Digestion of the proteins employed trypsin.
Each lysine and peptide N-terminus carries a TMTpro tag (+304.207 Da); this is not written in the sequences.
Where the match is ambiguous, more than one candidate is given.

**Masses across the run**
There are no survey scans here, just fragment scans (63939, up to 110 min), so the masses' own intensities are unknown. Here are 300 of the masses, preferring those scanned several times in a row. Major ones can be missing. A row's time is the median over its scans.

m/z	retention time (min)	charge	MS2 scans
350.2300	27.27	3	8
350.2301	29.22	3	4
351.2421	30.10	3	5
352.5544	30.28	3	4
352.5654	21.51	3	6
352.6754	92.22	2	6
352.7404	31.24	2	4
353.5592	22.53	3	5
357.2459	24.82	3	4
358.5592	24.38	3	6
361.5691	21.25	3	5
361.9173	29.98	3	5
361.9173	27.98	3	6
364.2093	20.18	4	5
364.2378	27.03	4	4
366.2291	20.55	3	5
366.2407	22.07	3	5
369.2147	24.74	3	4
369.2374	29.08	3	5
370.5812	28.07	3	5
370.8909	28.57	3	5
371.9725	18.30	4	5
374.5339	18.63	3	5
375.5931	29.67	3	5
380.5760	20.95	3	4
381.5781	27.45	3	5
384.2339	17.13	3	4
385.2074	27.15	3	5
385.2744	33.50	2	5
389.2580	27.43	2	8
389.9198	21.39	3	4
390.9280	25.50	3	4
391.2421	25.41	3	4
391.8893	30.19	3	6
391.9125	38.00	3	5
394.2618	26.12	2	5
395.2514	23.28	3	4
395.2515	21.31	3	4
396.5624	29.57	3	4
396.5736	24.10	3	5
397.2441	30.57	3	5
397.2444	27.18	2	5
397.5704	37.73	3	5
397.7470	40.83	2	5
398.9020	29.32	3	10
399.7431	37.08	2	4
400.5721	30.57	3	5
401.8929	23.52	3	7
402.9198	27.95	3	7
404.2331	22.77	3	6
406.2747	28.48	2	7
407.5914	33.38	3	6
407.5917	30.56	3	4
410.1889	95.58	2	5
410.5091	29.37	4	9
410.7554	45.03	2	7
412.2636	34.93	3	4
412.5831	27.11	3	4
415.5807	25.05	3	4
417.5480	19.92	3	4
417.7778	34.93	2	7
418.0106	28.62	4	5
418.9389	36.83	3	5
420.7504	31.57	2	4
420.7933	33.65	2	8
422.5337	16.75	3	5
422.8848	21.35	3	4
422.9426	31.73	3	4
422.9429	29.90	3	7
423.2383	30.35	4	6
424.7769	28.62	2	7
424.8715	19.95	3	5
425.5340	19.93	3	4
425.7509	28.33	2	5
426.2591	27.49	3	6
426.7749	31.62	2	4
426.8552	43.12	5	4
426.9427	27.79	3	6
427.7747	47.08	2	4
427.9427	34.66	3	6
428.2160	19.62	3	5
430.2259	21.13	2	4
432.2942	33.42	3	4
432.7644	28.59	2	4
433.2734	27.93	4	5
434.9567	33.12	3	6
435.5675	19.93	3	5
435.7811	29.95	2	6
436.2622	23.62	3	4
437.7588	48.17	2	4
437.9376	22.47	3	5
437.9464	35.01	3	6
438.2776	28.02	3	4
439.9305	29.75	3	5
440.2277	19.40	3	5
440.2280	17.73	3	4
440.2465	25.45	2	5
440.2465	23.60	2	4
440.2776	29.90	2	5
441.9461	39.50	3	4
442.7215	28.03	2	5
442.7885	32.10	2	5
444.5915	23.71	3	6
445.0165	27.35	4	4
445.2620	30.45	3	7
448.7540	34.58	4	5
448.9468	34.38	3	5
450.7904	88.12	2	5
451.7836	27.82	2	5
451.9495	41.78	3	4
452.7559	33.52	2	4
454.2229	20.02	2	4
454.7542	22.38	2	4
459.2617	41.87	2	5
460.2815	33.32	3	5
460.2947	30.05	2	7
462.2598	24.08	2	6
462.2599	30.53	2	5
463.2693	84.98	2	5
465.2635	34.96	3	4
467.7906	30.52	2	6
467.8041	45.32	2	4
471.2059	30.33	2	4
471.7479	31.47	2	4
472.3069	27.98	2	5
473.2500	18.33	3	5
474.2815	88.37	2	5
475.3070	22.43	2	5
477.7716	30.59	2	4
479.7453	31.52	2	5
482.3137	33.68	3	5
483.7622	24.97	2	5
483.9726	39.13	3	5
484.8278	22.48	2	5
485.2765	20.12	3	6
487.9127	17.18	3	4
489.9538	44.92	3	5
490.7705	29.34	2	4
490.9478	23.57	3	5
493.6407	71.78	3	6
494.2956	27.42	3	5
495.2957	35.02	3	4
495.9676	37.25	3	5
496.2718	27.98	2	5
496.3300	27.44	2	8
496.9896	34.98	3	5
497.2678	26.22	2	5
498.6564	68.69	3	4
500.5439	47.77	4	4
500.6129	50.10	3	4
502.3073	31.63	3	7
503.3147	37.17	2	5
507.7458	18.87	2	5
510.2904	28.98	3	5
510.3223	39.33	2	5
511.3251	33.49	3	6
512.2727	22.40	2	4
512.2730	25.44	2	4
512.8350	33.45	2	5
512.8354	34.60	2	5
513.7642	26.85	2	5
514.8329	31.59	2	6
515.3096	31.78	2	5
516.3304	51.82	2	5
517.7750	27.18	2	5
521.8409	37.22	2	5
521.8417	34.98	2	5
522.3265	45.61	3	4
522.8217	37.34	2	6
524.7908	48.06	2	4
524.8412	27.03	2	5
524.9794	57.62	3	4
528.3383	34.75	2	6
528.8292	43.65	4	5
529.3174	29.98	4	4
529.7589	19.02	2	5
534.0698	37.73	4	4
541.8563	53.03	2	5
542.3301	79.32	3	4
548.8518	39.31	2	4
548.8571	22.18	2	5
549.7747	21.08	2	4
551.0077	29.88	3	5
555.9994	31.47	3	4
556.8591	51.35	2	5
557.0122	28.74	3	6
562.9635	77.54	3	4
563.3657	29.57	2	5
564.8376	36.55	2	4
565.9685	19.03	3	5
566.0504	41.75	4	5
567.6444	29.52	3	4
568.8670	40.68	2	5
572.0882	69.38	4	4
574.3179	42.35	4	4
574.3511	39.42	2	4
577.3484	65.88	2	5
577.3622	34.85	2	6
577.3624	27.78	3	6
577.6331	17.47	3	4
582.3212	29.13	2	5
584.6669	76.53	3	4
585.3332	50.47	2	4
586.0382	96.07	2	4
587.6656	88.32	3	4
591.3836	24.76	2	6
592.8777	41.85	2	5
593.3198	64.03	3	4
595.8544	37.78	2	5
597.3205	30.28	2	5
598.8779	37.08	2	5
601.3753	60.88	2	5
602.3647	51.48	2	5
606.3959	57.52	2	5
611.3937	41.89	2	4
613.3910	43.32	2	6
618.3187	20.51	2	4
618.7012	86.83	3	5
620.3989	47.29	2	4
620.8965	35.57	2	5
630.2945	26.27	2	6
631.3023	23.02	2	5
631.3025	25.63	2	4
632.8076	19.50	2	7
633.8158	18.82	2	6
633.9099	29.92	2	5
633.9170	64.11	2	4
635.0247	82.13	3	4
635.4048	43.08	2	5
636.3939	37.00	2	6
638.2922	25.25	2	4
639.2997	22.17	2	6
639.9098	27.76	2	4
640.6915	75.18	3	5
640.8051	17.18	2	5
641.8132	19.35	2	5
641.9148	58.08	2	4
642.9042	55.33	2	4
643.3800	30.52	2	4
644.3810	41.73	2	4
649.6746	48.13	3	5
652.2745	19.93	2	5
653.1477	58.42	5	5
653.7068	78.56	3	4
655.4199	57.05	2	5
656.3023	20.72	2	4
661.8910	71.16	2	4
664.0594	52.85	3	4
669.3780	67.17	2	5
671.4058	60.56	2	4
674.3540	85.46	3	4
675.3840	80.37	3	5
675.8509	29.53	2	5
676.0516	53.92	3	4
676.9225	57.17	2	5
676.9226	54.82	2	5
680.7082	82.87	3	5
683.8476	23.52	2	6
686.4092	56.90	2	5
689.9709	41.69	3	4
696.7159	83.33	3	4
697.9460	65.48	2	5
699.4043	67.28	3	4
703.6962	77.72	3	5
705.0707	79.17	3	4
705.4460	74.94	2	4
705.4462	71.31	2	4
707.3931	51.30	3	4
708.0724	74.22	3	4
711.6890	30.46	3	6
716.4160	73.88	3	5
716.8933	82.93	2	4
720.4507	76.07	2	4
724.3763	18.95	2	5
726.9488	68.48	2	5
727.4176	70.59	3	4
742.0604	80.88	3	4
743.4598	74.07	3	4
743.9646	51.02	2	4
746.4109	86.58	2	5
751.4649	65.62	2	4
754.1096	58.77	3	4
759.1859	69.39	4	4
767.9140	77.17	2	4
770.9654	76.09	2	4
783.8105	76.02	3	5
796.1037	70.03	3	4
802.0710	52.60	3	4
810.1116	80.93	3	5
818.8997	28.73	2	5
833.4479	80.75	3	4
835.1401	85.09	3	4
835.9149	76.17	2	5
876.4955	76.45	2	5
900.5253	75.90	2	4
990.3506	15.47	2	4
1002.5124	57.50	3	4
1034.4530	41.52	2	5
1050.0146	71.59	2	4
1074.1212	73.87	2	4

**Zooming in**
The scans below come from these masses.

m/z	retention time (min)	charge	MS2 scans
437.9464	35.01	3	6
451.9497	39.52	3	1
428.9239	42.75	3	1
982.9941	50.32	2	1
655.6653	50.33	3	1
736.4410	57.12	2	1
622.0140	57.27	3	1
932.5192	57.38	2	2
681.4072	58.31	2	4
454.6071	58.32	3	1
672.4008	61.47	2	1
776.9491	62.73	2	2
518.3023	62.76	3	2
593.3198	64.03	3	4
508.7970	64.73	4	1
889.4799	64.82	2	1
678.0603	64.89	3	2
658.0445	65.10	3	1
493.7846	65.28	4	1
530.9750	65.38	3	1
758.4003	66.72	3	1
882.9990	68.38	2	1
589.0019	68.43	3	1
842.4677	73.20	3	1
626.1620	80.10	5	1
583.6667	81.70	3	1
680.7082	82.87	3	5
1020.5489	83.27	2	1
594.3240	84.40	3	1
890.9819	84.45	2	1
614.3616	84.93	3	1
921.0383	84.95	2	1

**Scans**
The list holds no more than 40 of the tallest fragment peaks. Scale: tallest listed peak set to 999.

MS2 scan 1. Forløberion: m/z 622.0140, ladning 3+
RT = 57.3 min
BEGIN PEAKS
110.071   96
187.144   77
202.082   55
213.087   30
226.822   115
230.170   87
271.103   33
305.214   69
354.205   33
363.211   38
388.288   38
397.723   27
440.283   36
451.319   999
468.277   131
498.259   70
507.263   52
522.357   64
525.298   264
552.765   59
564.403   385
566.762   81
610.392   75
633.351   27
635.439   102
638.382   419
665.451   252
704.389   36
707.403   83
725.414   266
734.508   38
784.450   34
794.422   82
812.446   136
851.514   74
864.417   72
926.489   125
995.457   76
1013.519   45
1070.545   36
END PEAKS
Plausible peptides:
1) YGLSSNSGETLK (prob. 99%)
Ions assigned: 451.319 [y1], 638.382 [b3], 564.403 [y2], 725.414 [b4], 525.298 [b2], 665.451 [y3], 812.446 [b5], 468.277 [b1], 926.489 [b6], 707.403 [b4-18], 610.392 [a3], 851.514 [y5], 305.214 [whole tag], 202.082 [int. SN], 1013.519 [b7], 440.283 [a1], 1070.545 [b8], 784.450 [a5]

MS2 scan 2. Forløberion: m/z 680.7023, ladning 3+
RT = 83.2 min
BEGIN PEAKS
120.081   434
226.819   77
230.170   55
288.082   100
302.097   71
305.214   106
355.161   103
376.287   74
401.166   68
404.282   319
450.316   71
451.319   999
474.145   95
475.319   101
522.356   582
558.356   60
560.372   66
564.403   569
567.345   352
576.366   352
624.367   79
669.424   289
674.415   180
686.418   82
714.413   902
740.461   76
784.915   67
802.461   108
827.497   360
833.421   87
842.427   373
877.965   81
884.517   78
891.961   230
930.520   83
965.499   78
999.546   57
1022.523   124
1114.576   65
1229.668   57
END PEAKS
Plausible peptides:
1) VYFIGDDADAFAK (prob. 99%)
Ions assigned: 451.319 [y1], 714.413 [b3], 522.356 [y2], 120.081 [Imm-F], 827.497 [b4], 567.345 [b2], 404.282 [b1], 669.424 [y3], 305.214 [whole tag], 288.082 [int. GDD], 686.418 [a3], 884.517 [b5], 740.461 [y4], 376.287 [a1], 302.097 [int. DDA], 401.166 [int. IGDD], 1114.576 [b7], 999.546 [b6]
Probably mixed in: VATPEQVAETHTDVFNILK, 4+, precursor 680.88. Ions: 475.319 [b2], 564.403 [y2], 576.366 [b3], 802.461 [b5], 930.520 [b6], 1229.668 [b9]

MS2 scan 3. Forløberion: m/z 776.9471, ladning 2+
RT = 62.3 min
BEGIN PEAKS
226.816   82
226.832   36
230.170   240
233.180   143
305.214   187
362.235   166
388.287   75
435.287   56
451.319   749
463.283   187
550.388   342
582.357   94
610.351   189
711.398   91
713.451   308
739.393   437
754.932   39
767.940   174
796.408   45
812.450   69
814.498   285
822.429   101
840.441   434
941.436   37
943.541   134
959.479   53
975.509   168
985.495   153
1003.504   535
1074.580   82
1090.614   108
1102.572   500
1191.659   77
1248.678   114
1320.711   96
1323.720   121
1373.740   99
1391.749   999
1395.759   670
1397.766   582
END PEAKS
Plausible peptides:
1) GTFETYVK (prob. 99%)
Ions assigned: 451.319 [y1], 1003.504 [b6], 1102.572 [b7], 739.393 [b4], 840.441 [b5], 550.388 [y2], 713.451 [y3], 814.498 [y4], 610.351 [b3], 463.283 [b2], 305.214 [whole tag], 767.940 [parent-18^2+], 975.509 [a6], 362.235 [b1], 985.495 [b6-18], 943.541 [y5], 1090.614 [y6], 822.429 [b5-18], 582.357 [a3], 711.398 [a4], 1074.580 [a7], 1191.659 [y7], 812.450 [a5], 435.287 [a2]

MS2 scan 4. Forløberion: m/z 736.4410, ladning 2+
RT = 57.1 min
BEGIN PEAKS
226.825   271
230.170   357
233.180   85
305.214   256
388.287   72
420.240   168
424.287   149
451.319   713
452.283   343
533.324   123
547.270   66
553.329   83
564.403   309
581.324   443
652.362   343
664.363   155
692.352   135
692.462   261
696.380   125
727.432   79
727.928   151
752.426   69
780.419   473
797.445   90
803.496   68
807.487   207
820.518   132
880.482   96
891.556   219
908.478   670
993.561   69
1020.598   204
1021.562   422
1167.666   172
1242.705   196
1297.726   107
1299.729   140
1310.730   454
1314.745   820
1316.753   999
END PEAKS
Plausible peptides:
1) FEAQQIK (prob. 99%)
Ions assigned: 451.319 [y1], 908.478 [b5], 780.419 [b4], 581.324 [b2], 1021.562 [b6], 452.283 [b1], 652.362 [b3], 564.403 [y2], 692.462 [y3], 305.214 [whole tag], 891.556 [y5], 1020.598 [y6], 727.928 [parent-17^2+], 424.287 [a1], 820.518 [y4], 880.482 [a5], 553.329 [a2], 727.432 [parent-18^2+], 752.426 [a4], 993.561 [a6], 803.496 [y4-17]

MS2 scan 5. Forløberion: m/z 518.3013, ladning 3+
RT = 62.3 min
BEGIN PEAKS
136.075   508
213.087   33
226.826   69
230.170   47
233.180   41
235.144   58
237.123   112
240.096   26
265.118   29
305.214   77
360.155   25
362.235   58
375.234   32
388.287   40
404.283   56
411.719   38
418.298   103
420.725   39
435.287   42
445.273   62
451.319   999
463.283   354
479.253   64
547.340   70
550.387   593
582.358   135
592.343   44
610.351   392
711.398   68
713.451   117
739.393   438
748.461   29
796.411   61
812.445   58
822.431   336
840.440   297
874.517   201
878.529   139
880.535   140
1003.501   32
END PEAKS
The same neutral mass as scan 3, in a different charge state and at about the same time. Shared peaks include that scan's b2, b3, b4, b5, b6, y1, y2 and y3.
Plausible peptides:
1) GTFETYVK (prob. 99%)
Ions assigned: 451.319 [y1], 550.387 [y2], 136.075 [Imm-Y], 739.393 [b4], 610.351 [b3], 463.283 [b2], 822.431 [b5-18], 840.440 [b5], 582.358 [a3], 713.451 [y3], 237.123 [int. TY-28], 305.214 [whole tag], 711.398 [a4], 445.273 [b2-18], 812.445 [a5], 362.235 [b1], 592.343 [b3-18], 435.287 [a2], 1003.501 [b6], 265.118 [int. TY]

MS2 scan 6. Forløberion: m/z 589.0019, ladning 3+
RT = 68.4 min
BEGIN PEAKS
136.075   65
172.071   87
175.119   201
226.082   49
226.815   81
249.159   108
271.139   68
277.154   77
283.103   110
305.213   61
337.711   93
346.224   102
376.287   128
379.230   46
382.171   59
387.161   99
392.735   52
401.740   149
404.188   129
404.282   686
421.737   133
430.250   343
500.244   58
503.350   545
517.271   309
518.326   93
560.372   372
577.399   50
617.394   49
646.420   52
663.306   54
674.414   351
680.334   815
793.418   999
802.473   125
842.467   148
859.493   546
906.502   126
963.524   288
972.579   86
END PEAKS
Plausible peptides:
1) VVGNQGIIYLNDR (prob. 99%)
Ions assigned: 793.418 [y6], 680.334 [y5], 404.282 [b1], 859.493 [b6], 503.350 [b2], 560.372 [b3], 674.414 [b4], 517.271 [y4], 963.524 [y8], 175.119 [y1], 842.467 [b6-17], 404.188 [y3], 376.287 [a1], 906.502 [y7], 802.473 [b5], 249.159 [int. IY-28], 387.161 [y3-17], 172.071 [int. GN], 972.579 [b7], 277.154 [int. IY], 271.139 [int. VGN], 136.075 [Imm-Y], 305.213 [whole tag], 500.244 [y4-17], 663.306 [y5-17], 646.420 [a4]

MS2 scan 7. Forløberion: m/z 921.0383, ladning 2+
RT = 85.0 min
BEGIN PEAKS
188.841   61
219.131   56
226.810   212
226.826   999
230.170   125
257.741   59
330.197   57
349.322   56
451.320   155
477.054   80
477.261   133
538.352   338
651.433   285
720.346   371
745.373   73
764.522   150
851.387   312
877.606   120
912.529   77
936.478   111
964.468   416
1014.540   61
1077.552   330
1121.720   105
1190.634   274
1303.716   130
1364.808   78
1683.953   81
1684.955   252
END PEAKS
Plausible peptides:
1) GDQDMILLLSK (prob. 99%)
Ions assigned: 964.468 [b6], 720.346 [b4], 538.352 [y2], 1077.552 [b7], 851.387 [b5], 651.433 [y3], 1190.634 [b8], 451.320 [y1], 764.522 [y4], 477.261 [b2], 1303.716 [b9], 877.606 [y5], 936.478 [a6], 1121.720 [y7], 1364.808 [y9], 912.529 [parent-17^2+]

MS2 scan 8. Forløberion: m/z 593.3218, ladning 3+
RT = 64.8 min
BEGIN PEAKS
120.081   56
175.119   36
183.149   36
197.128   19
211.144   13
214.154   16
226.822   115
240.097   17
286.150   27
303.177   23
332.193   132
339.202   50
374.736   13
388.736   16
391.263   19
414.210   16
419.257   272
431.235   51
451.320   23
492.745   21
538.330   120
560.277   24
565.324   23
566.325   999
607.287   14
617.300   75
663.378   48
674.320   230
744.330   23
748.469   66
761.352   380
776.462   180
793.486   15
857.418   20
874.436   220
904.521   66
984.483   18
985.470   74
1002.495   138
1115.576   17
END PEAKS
Plausible peptides:
1) NFPIQLSGGEQQR (prob. 99%)
Ions assigned: 566.325 [b2], 761.352 [y7], 419.257 [b1], 674.320 [y6], 874.436 [y8], 776.462 [b4], 1002.495 [y9], 538.330 [a2], 617.300 [y5], 985.470 [y9-17], 748.469 [a4], 904.521 [b5], 120.081 [Imm-F], 431.235 [y3], 339.202 [int. PIQ], 663.378 [b3], 183.149 [int. PI-28], 175.119 [y1], 286.150 [y2-17], 560.277 [y4], 744.330 [y7-17], 303.177 [y2], 492.745 [y9-18^2+], 391.263 [a1], 984.483 [y9-18], 1115.576 [y10], 414.210 [y3-17], 211.144 [int. PI]

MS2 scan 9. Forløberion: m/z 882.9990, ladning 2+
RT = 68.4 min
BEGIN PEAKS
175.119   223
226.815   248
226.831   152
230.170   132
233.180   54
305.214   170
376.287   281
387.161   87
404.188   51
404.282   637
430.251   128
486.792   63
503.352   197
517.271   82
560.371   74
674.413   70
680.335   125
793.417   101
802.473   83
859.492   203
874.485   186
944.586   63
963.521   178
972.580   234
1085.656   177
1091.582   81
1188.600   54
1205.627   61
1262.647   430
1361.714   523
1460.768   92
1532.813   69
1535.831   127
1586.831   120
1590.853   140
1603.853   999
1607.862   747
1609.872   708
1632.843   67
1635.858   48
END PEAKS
Same neutral mass as scan 6, at another charge and at about the same time. The peaks in common include that scan's b6, b7, y1, y3, y4, y5, y6 and y8.
Plausible peptides:
1) VVGNQGIIYLNDR (prob. 99%)
Ions assigned: 404.282 [b1], 1361.714 [y12], 1262.647 [y11], 376.287 [a1], 972.580 [b7], 175.119 [y1], 859.492 [b6], 503.352 [b2], 874.485 [parent-17^2+], 963.521 [y8], 1085.656 [b8], 305.214 [whole tag], 680.335 [y5], 793.417 [y6], 387.161 [y3-17], 802.473 [b5], 517.271 [y4], 1091.582 [y9], 560.371 [b3], 674.413 [b4], 944.586 [a7], 1205.627 [y10], 1188.600 [y10-17], 404.188 [y3]

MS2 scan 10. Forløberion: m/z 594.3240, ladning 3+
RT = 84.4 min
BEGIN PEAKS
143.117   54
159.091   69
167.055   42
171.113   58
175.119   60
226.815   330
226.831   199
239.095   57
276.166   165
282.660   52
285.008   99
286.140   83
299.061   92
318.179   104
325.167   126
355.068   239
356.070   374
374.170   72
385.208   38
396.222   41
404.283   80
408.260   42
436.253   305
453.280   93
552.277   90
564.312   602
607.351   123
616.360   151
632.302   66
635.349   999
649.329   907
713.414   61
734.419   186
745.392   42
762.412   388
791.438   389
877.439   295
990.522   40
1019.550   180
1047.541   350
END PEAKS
Plausible peptides:
1) MQAVGLDLPFQ[Deamidated]TR (prob. 98%)
Ions assigned: 635.349 [b3], 649.329 [y5], 564.312 [b2], 791.438 [b5], 762.412 [y6], 1047.541 [y9], 436.253 [b1], 877.439 [y7], 734.419 [b4], 1019.550 [b7], 276.166 [y2], 325.167 [y5^2+], 607.351 [a3], 552.277 [y4], 286.140 [int. GLD], 374.170 [int. PFQ[Deamidated]], 632.302 [y5-17], 175.119 [y1], 171.113 [int. AV], 143.117 [int. AV-28], 408.260 [a1], 745.392 [y6-17], 990.522 [y8], 385.208 [int. VGLD]

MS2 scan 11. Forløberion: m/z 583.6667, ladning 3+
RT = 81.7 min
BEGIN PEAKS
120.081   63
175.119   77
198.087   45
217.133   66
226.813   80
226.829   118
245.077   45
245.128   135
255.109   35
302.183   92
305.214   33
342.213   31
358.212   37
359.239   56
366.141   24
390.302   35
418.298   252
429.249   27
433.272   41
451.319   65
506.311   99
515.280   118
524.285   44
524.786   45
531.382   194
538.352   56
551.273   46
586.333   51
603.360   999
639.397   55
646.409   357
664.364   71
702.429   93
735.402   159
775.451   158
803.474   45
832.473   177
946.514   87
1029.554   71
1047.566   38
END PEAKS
Plausible peptides:
1) LLDEGNTVPFIAR (prob. 99%)
Ions assigned: 603.360 [y5], 646.409 [b3], 418.298 [b1], 531.382 [b2], 832.473 [b5], 775.451 [b4], 245.128 [int. PF], 506.311 [y4], 702.429 [y6], 302.183 [y5^2+], 946.514 [b6], 175.119 [y1], 1029.554 [b7-18], 217.133 [int. PF-28], 120.081 [Imm-F], 359.239 [y3], 586.333 [y5-17], 245.077 [int. DE], 803.474 [y7], 1047.566 [b7], 358.212 [int. PFI], 390.302 [a1], 305.214 [whole tag], 342.213 [y3-17], 429.249 [int. PFIA]

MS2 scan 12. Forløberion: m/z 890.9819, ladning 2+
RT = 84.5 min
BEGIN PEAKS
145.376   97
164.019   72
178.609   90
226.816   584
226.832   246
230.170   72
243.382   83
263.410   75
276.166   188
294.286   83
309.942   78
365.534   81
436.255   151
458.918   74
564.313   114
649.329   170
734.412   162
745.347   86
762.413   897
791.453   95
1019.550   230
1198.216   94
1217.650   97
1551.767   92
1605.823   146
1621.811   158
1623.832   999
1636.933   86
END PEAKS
Same neutral mass as scan 10, in a different charge state and at about the same time. Recurring here: that scan's b1, b2, b4, b7, y2, y5 and y6.
Plausible peptides:
1) MQAVGLDLPFQ[Deamidated]TR (prob. 95%)
Ions assigned: 762.413 [y6], 1019.550 [b7], 276.166 [y2], 649.329 [y5], 734.412 [b4], 436.255 [b1], 564.313 [b2], 1217.650 [y11]

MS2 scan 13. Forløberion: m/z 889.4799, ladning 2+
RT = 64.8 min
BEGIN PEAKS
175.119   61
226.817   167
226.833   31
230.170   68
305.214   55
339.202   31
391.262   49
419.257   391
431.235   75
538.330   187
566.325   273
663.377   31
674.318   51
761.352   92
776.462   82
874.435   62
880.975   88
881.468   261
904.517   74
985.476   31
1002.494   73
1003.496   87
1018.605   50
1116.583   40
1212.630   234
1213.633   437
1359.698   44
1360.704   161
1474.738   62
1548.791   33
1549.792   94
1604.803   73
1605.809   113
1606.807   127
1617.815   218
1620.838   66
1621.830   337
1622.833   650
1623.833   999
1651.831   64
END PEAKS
Same neutral mass as scan 8, at another charge and at about the same time. The peaks in common include scan 8's b4, b5, y1, y3, y6, y7, y8 and y9.
Plausible peptides:
1) NFPIQLSGGEQQR (prob. 99%)
Ions assigned: 419.257 [b1], 566.325 [b2], 1212.630 [y11], 538.330 [a2], 761.352 [y7], 1003.496 [y9 13C], 776.462 [b4], 431.235 [y3], 904.517 [b5], 1002.494 [y9], 874.435 [y8], 175.119 [y1], 305.214 [whole tag], 674.318 [y6], 391.262 [a1], 1359.698 [y12], 339.202 [int. PIQ], 985.476 [y9-17], 663.377 [b3]

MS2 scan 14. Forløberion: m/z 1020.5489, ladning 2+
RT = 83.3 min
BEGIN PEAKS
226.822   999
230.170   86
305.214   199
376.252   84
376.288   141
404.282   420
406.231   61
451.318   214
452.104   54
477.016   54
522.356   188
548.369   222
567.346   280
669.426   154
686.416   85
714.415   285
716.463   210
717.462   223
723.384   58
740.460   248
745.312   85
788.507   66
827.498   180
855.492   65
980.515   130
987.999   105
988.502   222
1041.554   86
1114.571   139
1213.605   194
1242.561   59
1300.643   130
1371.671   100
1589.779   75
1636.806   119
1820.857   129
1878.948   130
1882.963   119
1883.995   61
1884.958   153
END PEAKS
Same neutral mass as scan 2, at another charge and at about the same time. Shared peaks include that scan's b2, b3, b4, b7, y1, y2, y3 and y4.
Plausible peptides:
1) VYFIGDDADAFAK (prob. 99%)
Ions assigned: 404.282 [b1], 714.415 [b3], 567.346 [b2], 740.460 [y4], 451.318 [y1], 305.214 [whole tag], 1213.605 [y9], 522.356 [y2], 827.498 [b4], 669.426 [y3], 376.288 [a1], 1114.571 [b7], 1300.643 [b9], 1636.806 [y12], 1371.671 [b10], 1041.554 [y7], 686.416 [a3], 1589.779 [b12], 855.492 [y5]

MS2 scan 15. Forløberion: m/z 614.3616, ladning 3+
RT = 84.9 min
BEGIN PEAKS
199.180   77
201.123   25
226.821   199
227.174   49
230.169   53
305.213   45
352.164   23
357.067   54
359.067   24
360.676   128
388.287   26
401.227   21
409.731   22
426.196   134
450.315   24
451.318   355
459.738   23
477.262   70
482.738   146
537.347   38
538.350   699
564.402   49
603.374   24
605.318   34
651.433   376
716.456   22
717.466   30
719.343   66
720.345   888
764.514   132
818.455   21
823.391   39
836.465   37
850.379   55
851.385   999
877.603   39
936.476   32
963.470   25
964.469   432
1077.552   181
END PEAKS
The same neutral mass as scan 7, at another charge and at about the same time. The peaks in common include scan 7's b5, b6, b7, y1, y2, y3, y4 and y5.
Plausible peptides:
1) GDQDMILLLSK (prob. 99%)
Ions assigned: 851.385 [b5], 720.345 [b4], 538.350 [y2], 964.469 [b6], 651.433 [y3], 451.318 [y1], 1077.552 [b7], 764.514 [y4], 199.180 [int. IL-28], 477.262 [b2], 227.174 [int. IL], 305.213 [whole tag], 823.391 [a5], 877.603 [y5], 605.318 [b3], 936.476 [a6], 201.123 [int. LS]

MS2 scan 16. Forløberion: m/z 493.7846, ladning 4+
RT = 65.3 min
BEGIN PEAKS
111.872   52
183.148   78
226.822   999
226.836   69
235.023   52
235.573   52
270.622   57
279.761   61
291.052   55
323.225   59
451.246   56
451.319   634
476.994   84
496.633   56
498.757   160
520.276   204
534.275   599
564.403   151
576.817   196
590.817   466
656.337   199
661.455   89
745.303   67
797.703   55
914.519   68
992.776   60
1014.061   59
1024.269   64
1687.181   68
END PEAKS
Plausible peptides:
1) DREYQAIMPLK (prob. 99%)
Ions assigned: 451.319 [y1], 534.275 [b6^2+], 590.817 [b7^2+], 656.337 [b8^2+], 498.757 [b5^2+], 564.403 [y2], 661.455 [y3]

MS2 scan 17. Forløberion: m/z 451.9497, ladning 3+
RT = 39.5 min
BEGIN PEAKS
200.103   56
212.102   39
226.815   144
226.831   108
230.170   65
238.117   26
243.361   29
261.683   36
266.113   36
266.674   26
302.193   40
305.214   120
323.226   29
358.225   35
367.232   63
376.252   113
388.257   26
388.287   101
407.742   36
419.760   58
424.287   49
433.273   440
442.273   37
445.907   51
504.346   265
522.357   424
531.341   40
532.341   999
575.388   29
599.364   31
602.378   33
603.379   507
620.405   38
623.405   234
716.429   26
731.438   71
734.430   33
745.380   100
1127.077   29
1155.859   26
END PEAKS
Plausible peptides:
1) AGVAQTAK (prob. 99%)
Ions assigned: 532.341 [b3], 603.379 [b4], 433.273 [b2], 522.357 [y2], 504.346 [a3], 623.405 [y3], 305.214 [whole tag], 376.252 [b1], 731.438 [b5], 367.232 [y4-18^2+], 200.103 [int. AQ], 261.683 [y2^2+], 734.430 [y4-17], 575.388 [a4]

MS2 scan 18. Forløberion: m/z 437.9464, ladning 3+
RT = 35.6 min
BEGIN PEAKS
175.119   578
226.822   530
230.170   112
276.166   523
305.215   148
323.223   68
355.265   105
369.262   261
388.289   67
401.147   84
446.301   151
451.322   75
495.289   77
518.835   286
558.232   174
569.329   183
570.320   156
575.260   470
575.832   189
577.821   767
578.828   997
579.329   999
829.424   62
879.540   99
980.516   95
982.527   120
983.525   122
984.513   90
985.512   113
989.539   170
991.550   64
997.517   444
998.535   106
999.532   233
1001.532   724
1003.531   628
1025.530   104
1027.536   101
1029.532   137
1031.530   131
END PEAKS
Plausible peptides: none found

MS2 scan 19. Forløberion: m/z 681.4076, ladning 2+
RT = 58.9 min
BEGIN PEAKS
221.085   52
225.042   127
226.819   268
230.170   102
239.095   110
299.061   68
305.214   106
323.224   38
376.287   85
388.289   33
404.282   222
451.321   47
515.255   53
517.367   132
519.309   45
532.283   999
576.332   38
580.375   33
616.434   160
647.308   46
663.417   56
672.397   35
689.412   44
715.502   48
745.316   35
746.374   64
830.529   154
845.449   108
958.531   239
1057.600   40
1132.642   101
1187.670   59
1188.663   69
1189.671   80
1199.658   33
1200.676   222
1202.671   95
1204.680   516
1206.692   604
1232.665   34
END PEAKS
Plausible peptides:
1) VLVVDGGGSVR (prob. 99%)
Ions assigned: 532.283 [y6], 958.531 [y10], 404.282 [b1], 616.434 [b3], 830.529 [b5], 517.367 [b2], 845.449 [y9], 305.214 [whole tag], 376.287 [a1], 746.374 [y8], 515.255 [y6-17], 715.502 [b4], 647.308 [y7], 672.397 [parent-18^2+]

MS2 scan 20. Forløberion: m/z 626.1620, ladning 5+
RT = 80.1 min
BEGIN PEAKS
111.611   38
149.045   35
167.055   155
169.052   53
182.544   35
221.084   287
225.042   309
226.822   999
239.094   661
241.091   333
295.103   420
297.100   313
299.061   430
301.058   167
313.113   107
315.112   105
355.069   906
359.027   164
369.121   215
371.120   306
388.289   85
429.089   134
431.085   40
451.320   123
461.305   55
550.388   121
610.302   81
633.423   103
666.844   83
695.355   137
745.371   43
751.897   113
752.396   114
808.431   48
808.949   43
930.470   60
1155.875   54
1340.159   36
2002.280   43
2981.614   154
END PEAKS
Plausible peptides:
1) SDDNRNNVIGLLEDPKSVVK isolated at M+2 (prob. 90%)
Ions assigned: 695.355 [b10^2+], 451.320 [y1], 550.388 [y2], 752.396 [b11^2+ 13C], 751.897 [b11^2+], 633.423 [y6^2+], 666.844 [b9^2+], 610.302 [b8^2+], 930.470 [b14^2+], 808.431 [b12^2+]

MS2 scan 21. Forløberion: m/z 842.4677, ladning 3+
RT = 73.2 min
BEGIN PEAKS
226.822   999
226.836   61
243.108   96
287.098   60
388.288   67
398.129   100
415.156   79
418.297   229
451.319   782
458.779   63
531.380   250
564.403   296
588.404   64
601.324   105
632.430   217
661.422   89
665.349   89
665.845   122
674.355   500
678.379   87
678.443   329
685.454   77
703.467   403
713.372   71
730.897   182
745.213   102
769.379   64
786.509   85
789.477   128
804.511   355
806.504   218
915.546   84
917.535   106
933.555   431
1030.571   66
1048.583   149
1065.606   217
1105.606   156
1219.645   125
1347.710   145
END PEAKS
Plausible peptides:
1) LITATEN[Deamidated]GNQLMQQNIK (prob. 99%)
Ions assigned: 451.319 [y1], 933.555 [b6], 703.467 [b4], 804.511 [b5], 678.443 [y3], 564.403 [y2], 531.380 [b2], 418.297 [b1], 806.504 [y4], 632.430 [b3], 1065.606 [y6], 730.897 [y10-17^2+], 1105.606 [b8], 1048.583 [b7], 1347.710 [b10], 789.477 [y4-17], 1219.645 [b9], 917.535 [y5-17], 243.108 [int. NQ], 661.422 [y3-17], 786.509 [b5-18], 915.546 [b6-18], 415.156 [int. N[Deamidated]GNQ], 685.454 [b4-18], 1030.571 [b7-18], 287.098 [int. N[Deamidated]GN]

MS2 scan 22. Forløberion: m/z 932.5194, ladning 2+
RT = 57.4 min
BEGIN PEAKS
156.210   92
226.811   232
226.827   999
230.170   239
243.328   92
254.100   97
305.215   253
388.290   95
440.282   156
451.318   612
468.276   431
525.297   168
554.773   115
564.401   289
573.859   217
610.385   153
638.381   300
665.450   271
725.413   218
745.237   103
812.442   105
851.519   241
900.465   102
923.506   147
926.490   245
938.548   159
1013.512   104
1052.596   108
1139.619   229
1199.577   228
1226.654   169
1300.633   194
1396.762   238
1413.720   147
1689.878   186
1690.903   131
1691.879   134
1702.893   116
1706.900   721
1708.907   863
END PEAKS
The same neutral mass as scan 1, at another charge and at about the same time. Recurring here: scan 1's b4, b5, b6, b7, y1, y2, y3 and y5.
Plausible peptides:
1) YGLSSNSGETLK (prob. 99%)
Ions assigned: 451.318 [y1], 468.276 [b1], 638.381 [b3], 564.401 [y2], 665.450 [y3], 305.215 [whole tag], 926.490 [b6], 851.519 [y5], 1396.762 [y11], 1139.619 [y8], 1199.577 [b9], 725.413 [b4], 1300.633 [b10], 1226.654 [y9], 525.297 [b2], 938.548 [y6], 440.282 [a1], 610.385 [a3], 923.506 [parent-18^2+], 1413.720 [b11], 1052.596 [y7], 812.442 [b5], 1013.512 [b7]

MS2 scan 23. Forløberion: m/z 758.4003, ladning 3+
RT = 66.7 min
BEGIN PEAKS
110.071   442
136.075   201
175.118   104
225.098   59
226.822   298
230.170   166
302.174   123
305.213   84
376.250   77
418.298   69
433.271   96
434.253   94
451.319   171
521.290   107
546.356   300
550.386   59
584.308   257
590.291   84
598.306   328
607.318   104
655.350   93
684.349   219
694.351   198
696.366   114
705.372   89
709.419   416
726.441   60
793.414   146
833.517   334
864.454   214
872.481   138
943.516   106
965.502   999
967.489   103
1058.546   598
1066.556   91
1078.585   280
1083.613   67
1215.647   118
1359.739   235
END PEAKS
Plausible peptides:
1) AGLYYADHITAVSPTYAR (prob. 99%)
Ions assigned: 965.502 [y9], 1058.546 [b7], 110.071 [Imm-H], 709.419 [b4], 598.306 [b8^2+], 546.356 [b3], 1078.585 [y10], 864.454 [y8], 136.075 [Imm-Y], 694.351 [y6], 793.414 [y7], 872.481 [b5], 1215.647 [y11], 696.366 [b10-18^2+], 943.516 [b6], 175.118 [y1], 607.318 [y5], 433.271 [b2], 705.372 [b10^2+], 305.213 [whole tag], 590.291 [y5-17], 376.250 [b1]
Probably mixed in: ESYPWVK, 2+, precursor 758.94. Ions: 451.319 [y1], 521.290 [b2], 550.386 [y2], 684.349 [b3], 833.517 [y4], 1066.556 [b6], 1083.613 [y6]

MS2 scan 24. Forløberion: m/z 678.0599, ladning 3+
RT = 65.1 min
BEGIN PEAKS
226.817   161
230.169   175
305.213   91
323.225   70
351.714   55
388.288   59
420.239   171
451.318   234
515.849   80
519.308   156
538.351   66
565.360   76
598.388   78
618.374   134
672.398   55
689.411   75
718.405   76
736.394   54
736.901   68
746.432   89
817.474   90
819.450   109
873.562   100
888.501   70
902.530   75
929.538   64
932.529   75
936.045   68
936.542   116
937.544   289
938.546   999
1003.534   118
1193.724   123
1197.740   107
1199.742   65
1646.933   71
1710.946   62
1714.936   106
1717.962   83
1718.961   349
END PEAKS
Plausible peptides:
1) LNADTLVIADHNK (prob. 90%)
Ions assigned: 451.318 [y1], 819.450 [b5], 305.213 [whole tag], 718.405 [b4], 565.360 [y2], 932.529 [b6], 351.714 [y3^2+]
Probably mixed in: DVVQAADKFK, 3+, precursor 678.41. Ions: 519.308 [b2], 598.388 [y2], 618.374 [b3], 746.432 [b4], 817.474 [b5], 1003.534 [b7]

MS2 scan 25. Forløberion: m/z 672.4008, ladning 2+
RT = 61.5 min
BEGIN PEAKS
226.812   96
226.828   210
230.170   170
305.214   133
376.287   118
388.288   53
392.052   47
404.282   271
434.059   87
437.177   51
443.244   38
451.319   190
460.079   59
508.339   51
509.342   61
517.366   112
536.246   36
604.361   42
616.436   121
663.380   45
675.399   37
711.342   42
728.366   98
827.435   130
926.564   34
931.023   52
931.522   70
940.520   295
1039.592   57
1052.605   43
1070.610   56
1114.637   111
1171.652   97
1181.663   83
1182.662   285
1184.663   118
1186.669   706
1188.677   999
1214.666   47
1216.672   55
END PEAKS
Relative to scan 19, the neutral mass is about 18.01 Da lighter. Shared peaks include scan 19's b1, b2 and b3. Moved by the same mass: that scan's y8 to 728.366, y9 to 827.435, y10 to 940.520.
Plausible peptides:
1) VLVVD[Dehydrated]GGGSVR (prob. 65%)
2) VLVVDGGGS[Dehydrated]VR (prob. 20%)
Ions assigned (first sequence): 940.520 [y10], 404.282 [b1], 305.214 [whole tag], 827.435 [y9], 616.436 [b3], 376.287 [a1], 517.366 [b2], 728.366 [y8], 1070.610 [b9], 1052.605 [b9-18], 711.342 [y8-17], 926.564 [b7]

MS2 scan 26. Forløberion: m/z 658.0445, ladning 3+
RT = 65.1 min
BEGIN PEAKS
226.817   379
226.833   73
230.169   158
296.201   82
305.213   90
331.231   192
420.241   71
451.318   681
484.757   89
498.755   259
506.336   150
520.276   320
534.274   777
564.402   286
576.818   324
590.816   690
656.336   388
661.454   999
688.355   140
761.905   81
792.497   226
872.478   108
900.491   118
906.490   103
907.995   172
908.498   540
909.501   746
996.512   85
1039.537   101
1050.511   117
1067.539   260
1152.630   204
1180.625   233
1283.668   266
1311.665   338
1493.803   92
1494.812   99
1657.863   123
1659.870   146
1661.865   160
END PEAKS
Same neutral mass as scan 16, in a different charge state and at about the same time. Shared peaks include that scan's b5^2+, b6^2+, b7^2+, b8^2+, y1, y2 and y3.
Plausible peptides:
1) DREYQAIMPLK (prob. 99%)
Ions assigned: 661.454 [y3], 534.274 [b6^2+], 590.816 [b7^2+], 451.318 [y1], 656.336 [b8^2+], 1311.665 [b8], 564.402 [y2], 1283.668 [a8], 1067.539 [b6], 498.755 [b5^2+], 1180.625 [b7], 792.497 [y4], 1152.630 [a7], 331.231 [y3^2+], 688.355 [b3-17], 1050.511 [b6-17], 305.213 [whole tag], 996.512 [b5], 420.241 [b1]

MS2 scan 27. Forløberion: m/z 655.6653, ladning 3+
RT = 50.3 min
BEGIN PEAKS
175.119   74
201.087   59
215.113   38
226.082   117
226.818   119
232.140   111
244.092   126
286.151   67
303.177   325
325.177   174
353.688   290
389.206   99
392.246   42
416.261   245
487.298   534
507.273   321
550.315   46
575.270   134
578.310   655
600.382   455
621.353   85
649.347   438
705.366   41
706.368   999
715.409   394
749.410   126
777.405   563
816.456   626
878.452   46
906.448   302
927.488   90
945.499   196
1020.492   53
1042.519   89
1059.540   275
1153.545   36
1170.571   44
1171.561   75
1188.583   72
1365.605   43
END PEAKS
Plausible peptides:
1) SDAAGAENETDIAIAGR (prob. 99%)
Ions assigned: 706.368 [b5], 578.310 [b3], 816.456 [y8], 777.405 [b6], 487.298 [y5], 600.382 [y6], 649.347 [b4], 715.409 [y7], 303.177 [y3], 507.273 [b2], 906.448 [b7], 1059.540 [y10], 416.261 [y4], 945.499 [y9], 749.410 [a6], 244.092 [int. EN], 226.082 [int. EN-18], 232.140 [y2], 927.488 [y9-18], 1042.519 [y10-17], 621.353 [a4], 1171.561 [y11-17], 175.119 [y1], 1188.583 [y11], 286.151 [y3-17], 201.087 [int. AE], 1020.492 [b8], 878.452 [a7], 550.315 [a3], 1170.571 [y11-18], 1365.605 [b11], 392.246 [b1], 215.113 [y2-17]

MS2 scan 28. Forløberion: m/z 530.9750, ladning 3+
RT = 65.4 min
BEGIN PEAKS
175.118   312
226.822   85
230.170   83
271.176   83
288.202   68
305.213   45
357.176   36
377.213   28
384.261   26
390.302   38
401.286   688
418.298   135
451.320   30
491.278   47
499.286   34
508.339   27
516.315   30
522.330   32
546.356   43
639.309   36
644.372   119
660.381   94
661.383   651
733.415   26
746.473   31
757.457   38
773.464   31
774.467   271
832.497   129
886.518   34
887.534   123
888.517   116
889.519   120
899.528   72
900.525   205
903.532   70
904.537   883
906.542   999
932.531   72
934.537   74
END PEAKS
Plausible peptides:
1) VQGSGLGLALSER (prob. 40%)
2) VEVEGDRLTIR (prob. 15%)
Ions assigned (first sequence): 175.118 [y1], 903.532 [b7], 305.213 [whole tag], 733.415 [b5]

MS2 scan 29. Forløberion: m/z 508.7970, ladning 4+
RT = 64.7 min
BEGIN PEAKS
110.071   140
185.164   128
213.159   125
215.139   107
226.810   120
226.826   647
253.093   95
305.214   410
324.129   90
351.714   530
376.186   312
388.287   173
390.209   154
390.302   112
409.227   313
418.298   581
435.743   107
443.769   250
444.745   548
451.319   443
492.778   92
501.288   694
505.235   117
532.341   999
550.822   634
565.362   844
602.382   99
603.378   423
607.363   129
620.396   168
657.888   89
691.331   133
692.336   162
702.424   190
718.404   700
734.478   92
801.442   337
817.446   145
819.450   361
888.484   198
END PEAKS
Same neutral mass as scan 24, at another charge and at about the same time. The peaks in common include scan 24's b4, b5, y1, y2 and y3^2+.
Plausible peptides:
1) LNADTLVIADHNK (prob. 99%)
Ions assigned: 532.341 [b2], 565.362 [y2], 718.404 [b4], 501.288 [y6^2+], 550.822 [y7^2+], 418.298 [b1], 444.745 [y5^2+], 351.714 [y3^2+], 451.319 [y1], 603.378 [b3], 305.214 [whole tag], 819.450 [b5], 801.442 [b5-18], 409.227 [y4^2+], 888.484 [y5], 702.424 [y3], 817.446 [y4], 110.071 [Imm-H], 607.363 [y8^2+], 185.164 [int. LV-28], 213.159 [int. LV], 390.302 [a1], 435.743 [y5-18^2+], 215.139 [int. TL], 253.093 [int. DH], 492.778 [y6-17^2+], 324.129 [int. ADH], 657.888 [y9^2+]

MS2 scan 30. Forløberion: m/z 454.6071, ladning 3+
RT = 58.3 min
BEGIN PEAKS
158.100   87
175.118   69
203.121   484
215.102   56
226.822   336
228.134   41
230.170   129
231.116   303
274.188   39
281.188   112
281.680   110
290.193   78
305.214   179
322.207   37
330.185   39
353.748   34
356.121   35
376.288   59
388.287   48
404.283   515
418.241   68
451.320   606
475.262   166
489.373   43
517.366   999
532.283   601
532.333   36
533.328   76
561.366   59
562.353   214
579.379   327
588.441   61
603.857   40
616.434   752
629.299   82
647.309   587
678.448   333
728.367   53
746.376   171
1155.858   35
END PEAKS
Same neutral mass as scan 19, in a different charge state. The peaks in common include scan 19's b1, b2, b3, y6, y7 and y8.
Plausible peptides:
1) VLVVDGGGSVR (prob. 99%)
Ions assigned: 517.366 [b2], 616.434 [b3], 532.283 [y6], 647.309 [y7], 404.283 [b1], 305.214 [whole tag], 746.376 [y8], 475.262 [y5], 629.299 [y7-18], 175.118 [y1], 418.241 [y4], 588.441 [a3], 376.288 [a1], 215.102 [int. VD], 728.367 [y8-18], 489.373 [a2], 274.188 [y2]

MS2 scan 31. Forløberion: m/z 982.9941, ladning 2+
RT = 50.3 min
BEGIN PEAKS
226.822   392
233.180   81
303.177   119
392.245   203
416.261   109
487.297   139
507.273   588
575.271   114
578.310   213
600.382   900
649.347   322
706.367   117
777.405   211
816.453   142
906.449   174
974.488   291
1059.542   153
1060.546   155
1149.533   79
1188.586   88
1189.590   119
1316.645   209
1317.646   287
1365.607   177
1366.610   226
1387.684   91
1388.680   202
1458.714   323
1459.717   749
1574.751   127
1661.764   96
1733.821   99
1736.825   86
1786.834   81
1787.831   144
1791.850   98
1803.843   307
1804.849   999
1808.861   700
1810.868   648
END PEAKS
The same neutral mass as scan 27, at another charge and at about the same time. Shared peaks include scan 27's b11, y3, y4, y5, y6, y8, y10 and y11.
Plausible peptides:
1) SDAAGAENETDIAIAGR (prob. 99%)
Ions assigned: 600.382 [y6], 507.273 [b2], 1458.714 [y15], 649.347 [b4], 974.488 [parent-17^2+], 1317.646 [y13 13C], 1366.610 [b11 13C], 578.310 [b3], 777.405 [b6], 1316.645 [y13], 392.245 [b1], 1365.607 [b11], 906.449 [b7], 1060.546 [y10 13C], 1059.542 [y10], 816.453 [y8], 487.297 [y5], 303.177 [y3], 1189.590 [y11 13C], 706.367 [b5], 416.261 [y4], 1387.684 [y14], 1188.586 [y11], 1149.533 [b9]

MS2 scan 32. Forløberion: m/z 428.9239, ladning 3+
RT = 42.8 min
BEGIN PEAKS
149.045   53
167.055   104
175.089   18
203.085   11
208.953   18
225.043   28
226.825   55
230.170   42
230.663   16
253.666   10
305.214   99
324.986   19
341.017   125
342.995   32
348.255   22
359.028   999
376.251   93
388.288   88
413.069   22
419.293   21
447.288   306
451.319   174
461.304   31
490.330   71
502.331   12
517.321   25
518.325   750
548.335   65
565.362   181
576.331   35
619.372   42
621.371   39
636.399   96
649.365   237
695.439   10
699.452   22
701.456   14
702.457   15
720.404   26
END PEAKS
Plausible peptides:
1) AAAMANK (prob. 99%)
Ions assigned: 518.325 [b3], 447.288 [b2], 649.365 [b4], 565.362 [y2], 451.319 [y1], 305.214 [whole tag], 636.399 [y3], 376.251 [b1], 490.330 [a3], 548.335 [y2-17], 619.372 [y3-17], 621.371 [a4], 720.404 [b5], 348.255 [a1], 419.293 [a2], 175.089 [int. AM-28], 203.085 [int. AM]

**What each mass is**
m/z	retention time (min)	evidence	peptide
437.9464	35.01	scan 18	no label
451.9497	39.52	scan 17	AGVAQTAK
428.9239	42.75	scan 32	AAAMANK
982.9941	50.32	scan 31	SDAAGAENETDIAIAGR
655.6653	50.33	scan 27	SDAAGAENETDIAIAGR
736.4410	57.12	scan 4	FEAQQIK
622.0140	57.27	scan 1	YGLSSNSGETLK
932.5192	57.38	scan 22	YGLSSNSGETLK
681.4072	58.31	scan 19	VLVVDGGGSVR
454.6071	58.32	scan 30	VLVVDGGGSVR
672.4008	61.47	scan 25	VLVVD[Dehydrated]GGGSVR (site uncertain)
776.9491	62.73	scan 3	GTFETYVK
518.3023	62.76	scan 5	GTFETYVK
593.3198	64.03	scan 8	NFPIQLSGGEQQR
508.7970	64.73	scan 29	LNADTLVIADHNK
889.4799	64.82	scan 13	NFPIQLSGGEQQR
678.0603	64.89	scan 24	LNADTLVIADHNK
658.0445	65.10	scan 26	DREYQAIMPLK
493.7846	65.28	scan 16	DREYQAIMPLK
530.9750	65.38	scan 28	VQGSGLGLALSER (only a guess)
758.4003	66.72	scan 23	AGLYYADHITAVSPTYAR
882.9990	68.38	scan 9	VVGNQGIIYLNDR
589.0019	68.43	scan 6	VVGNQGIIYLNDR
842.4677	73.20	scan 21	LITATEN[Deamidated]GNQLMQQNIK
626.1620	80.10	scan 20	SDDNRNNVIGLLEDPKSVVK isolated at M+2
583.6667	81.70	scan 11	LLDEGNTVPFIAR
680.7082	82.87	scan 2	VYFIGDDADAFAK
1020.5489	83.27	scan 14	VYFIGDDADAFAK
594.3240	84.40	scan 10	MQAVGLDLPFQ[Deamidated]TR
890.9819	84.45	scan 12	MQAVGLDLPFQ[Deamidated]TR
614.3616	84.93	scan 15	GDQDMILLLSK
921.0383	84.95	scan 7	GDQDMILLLSK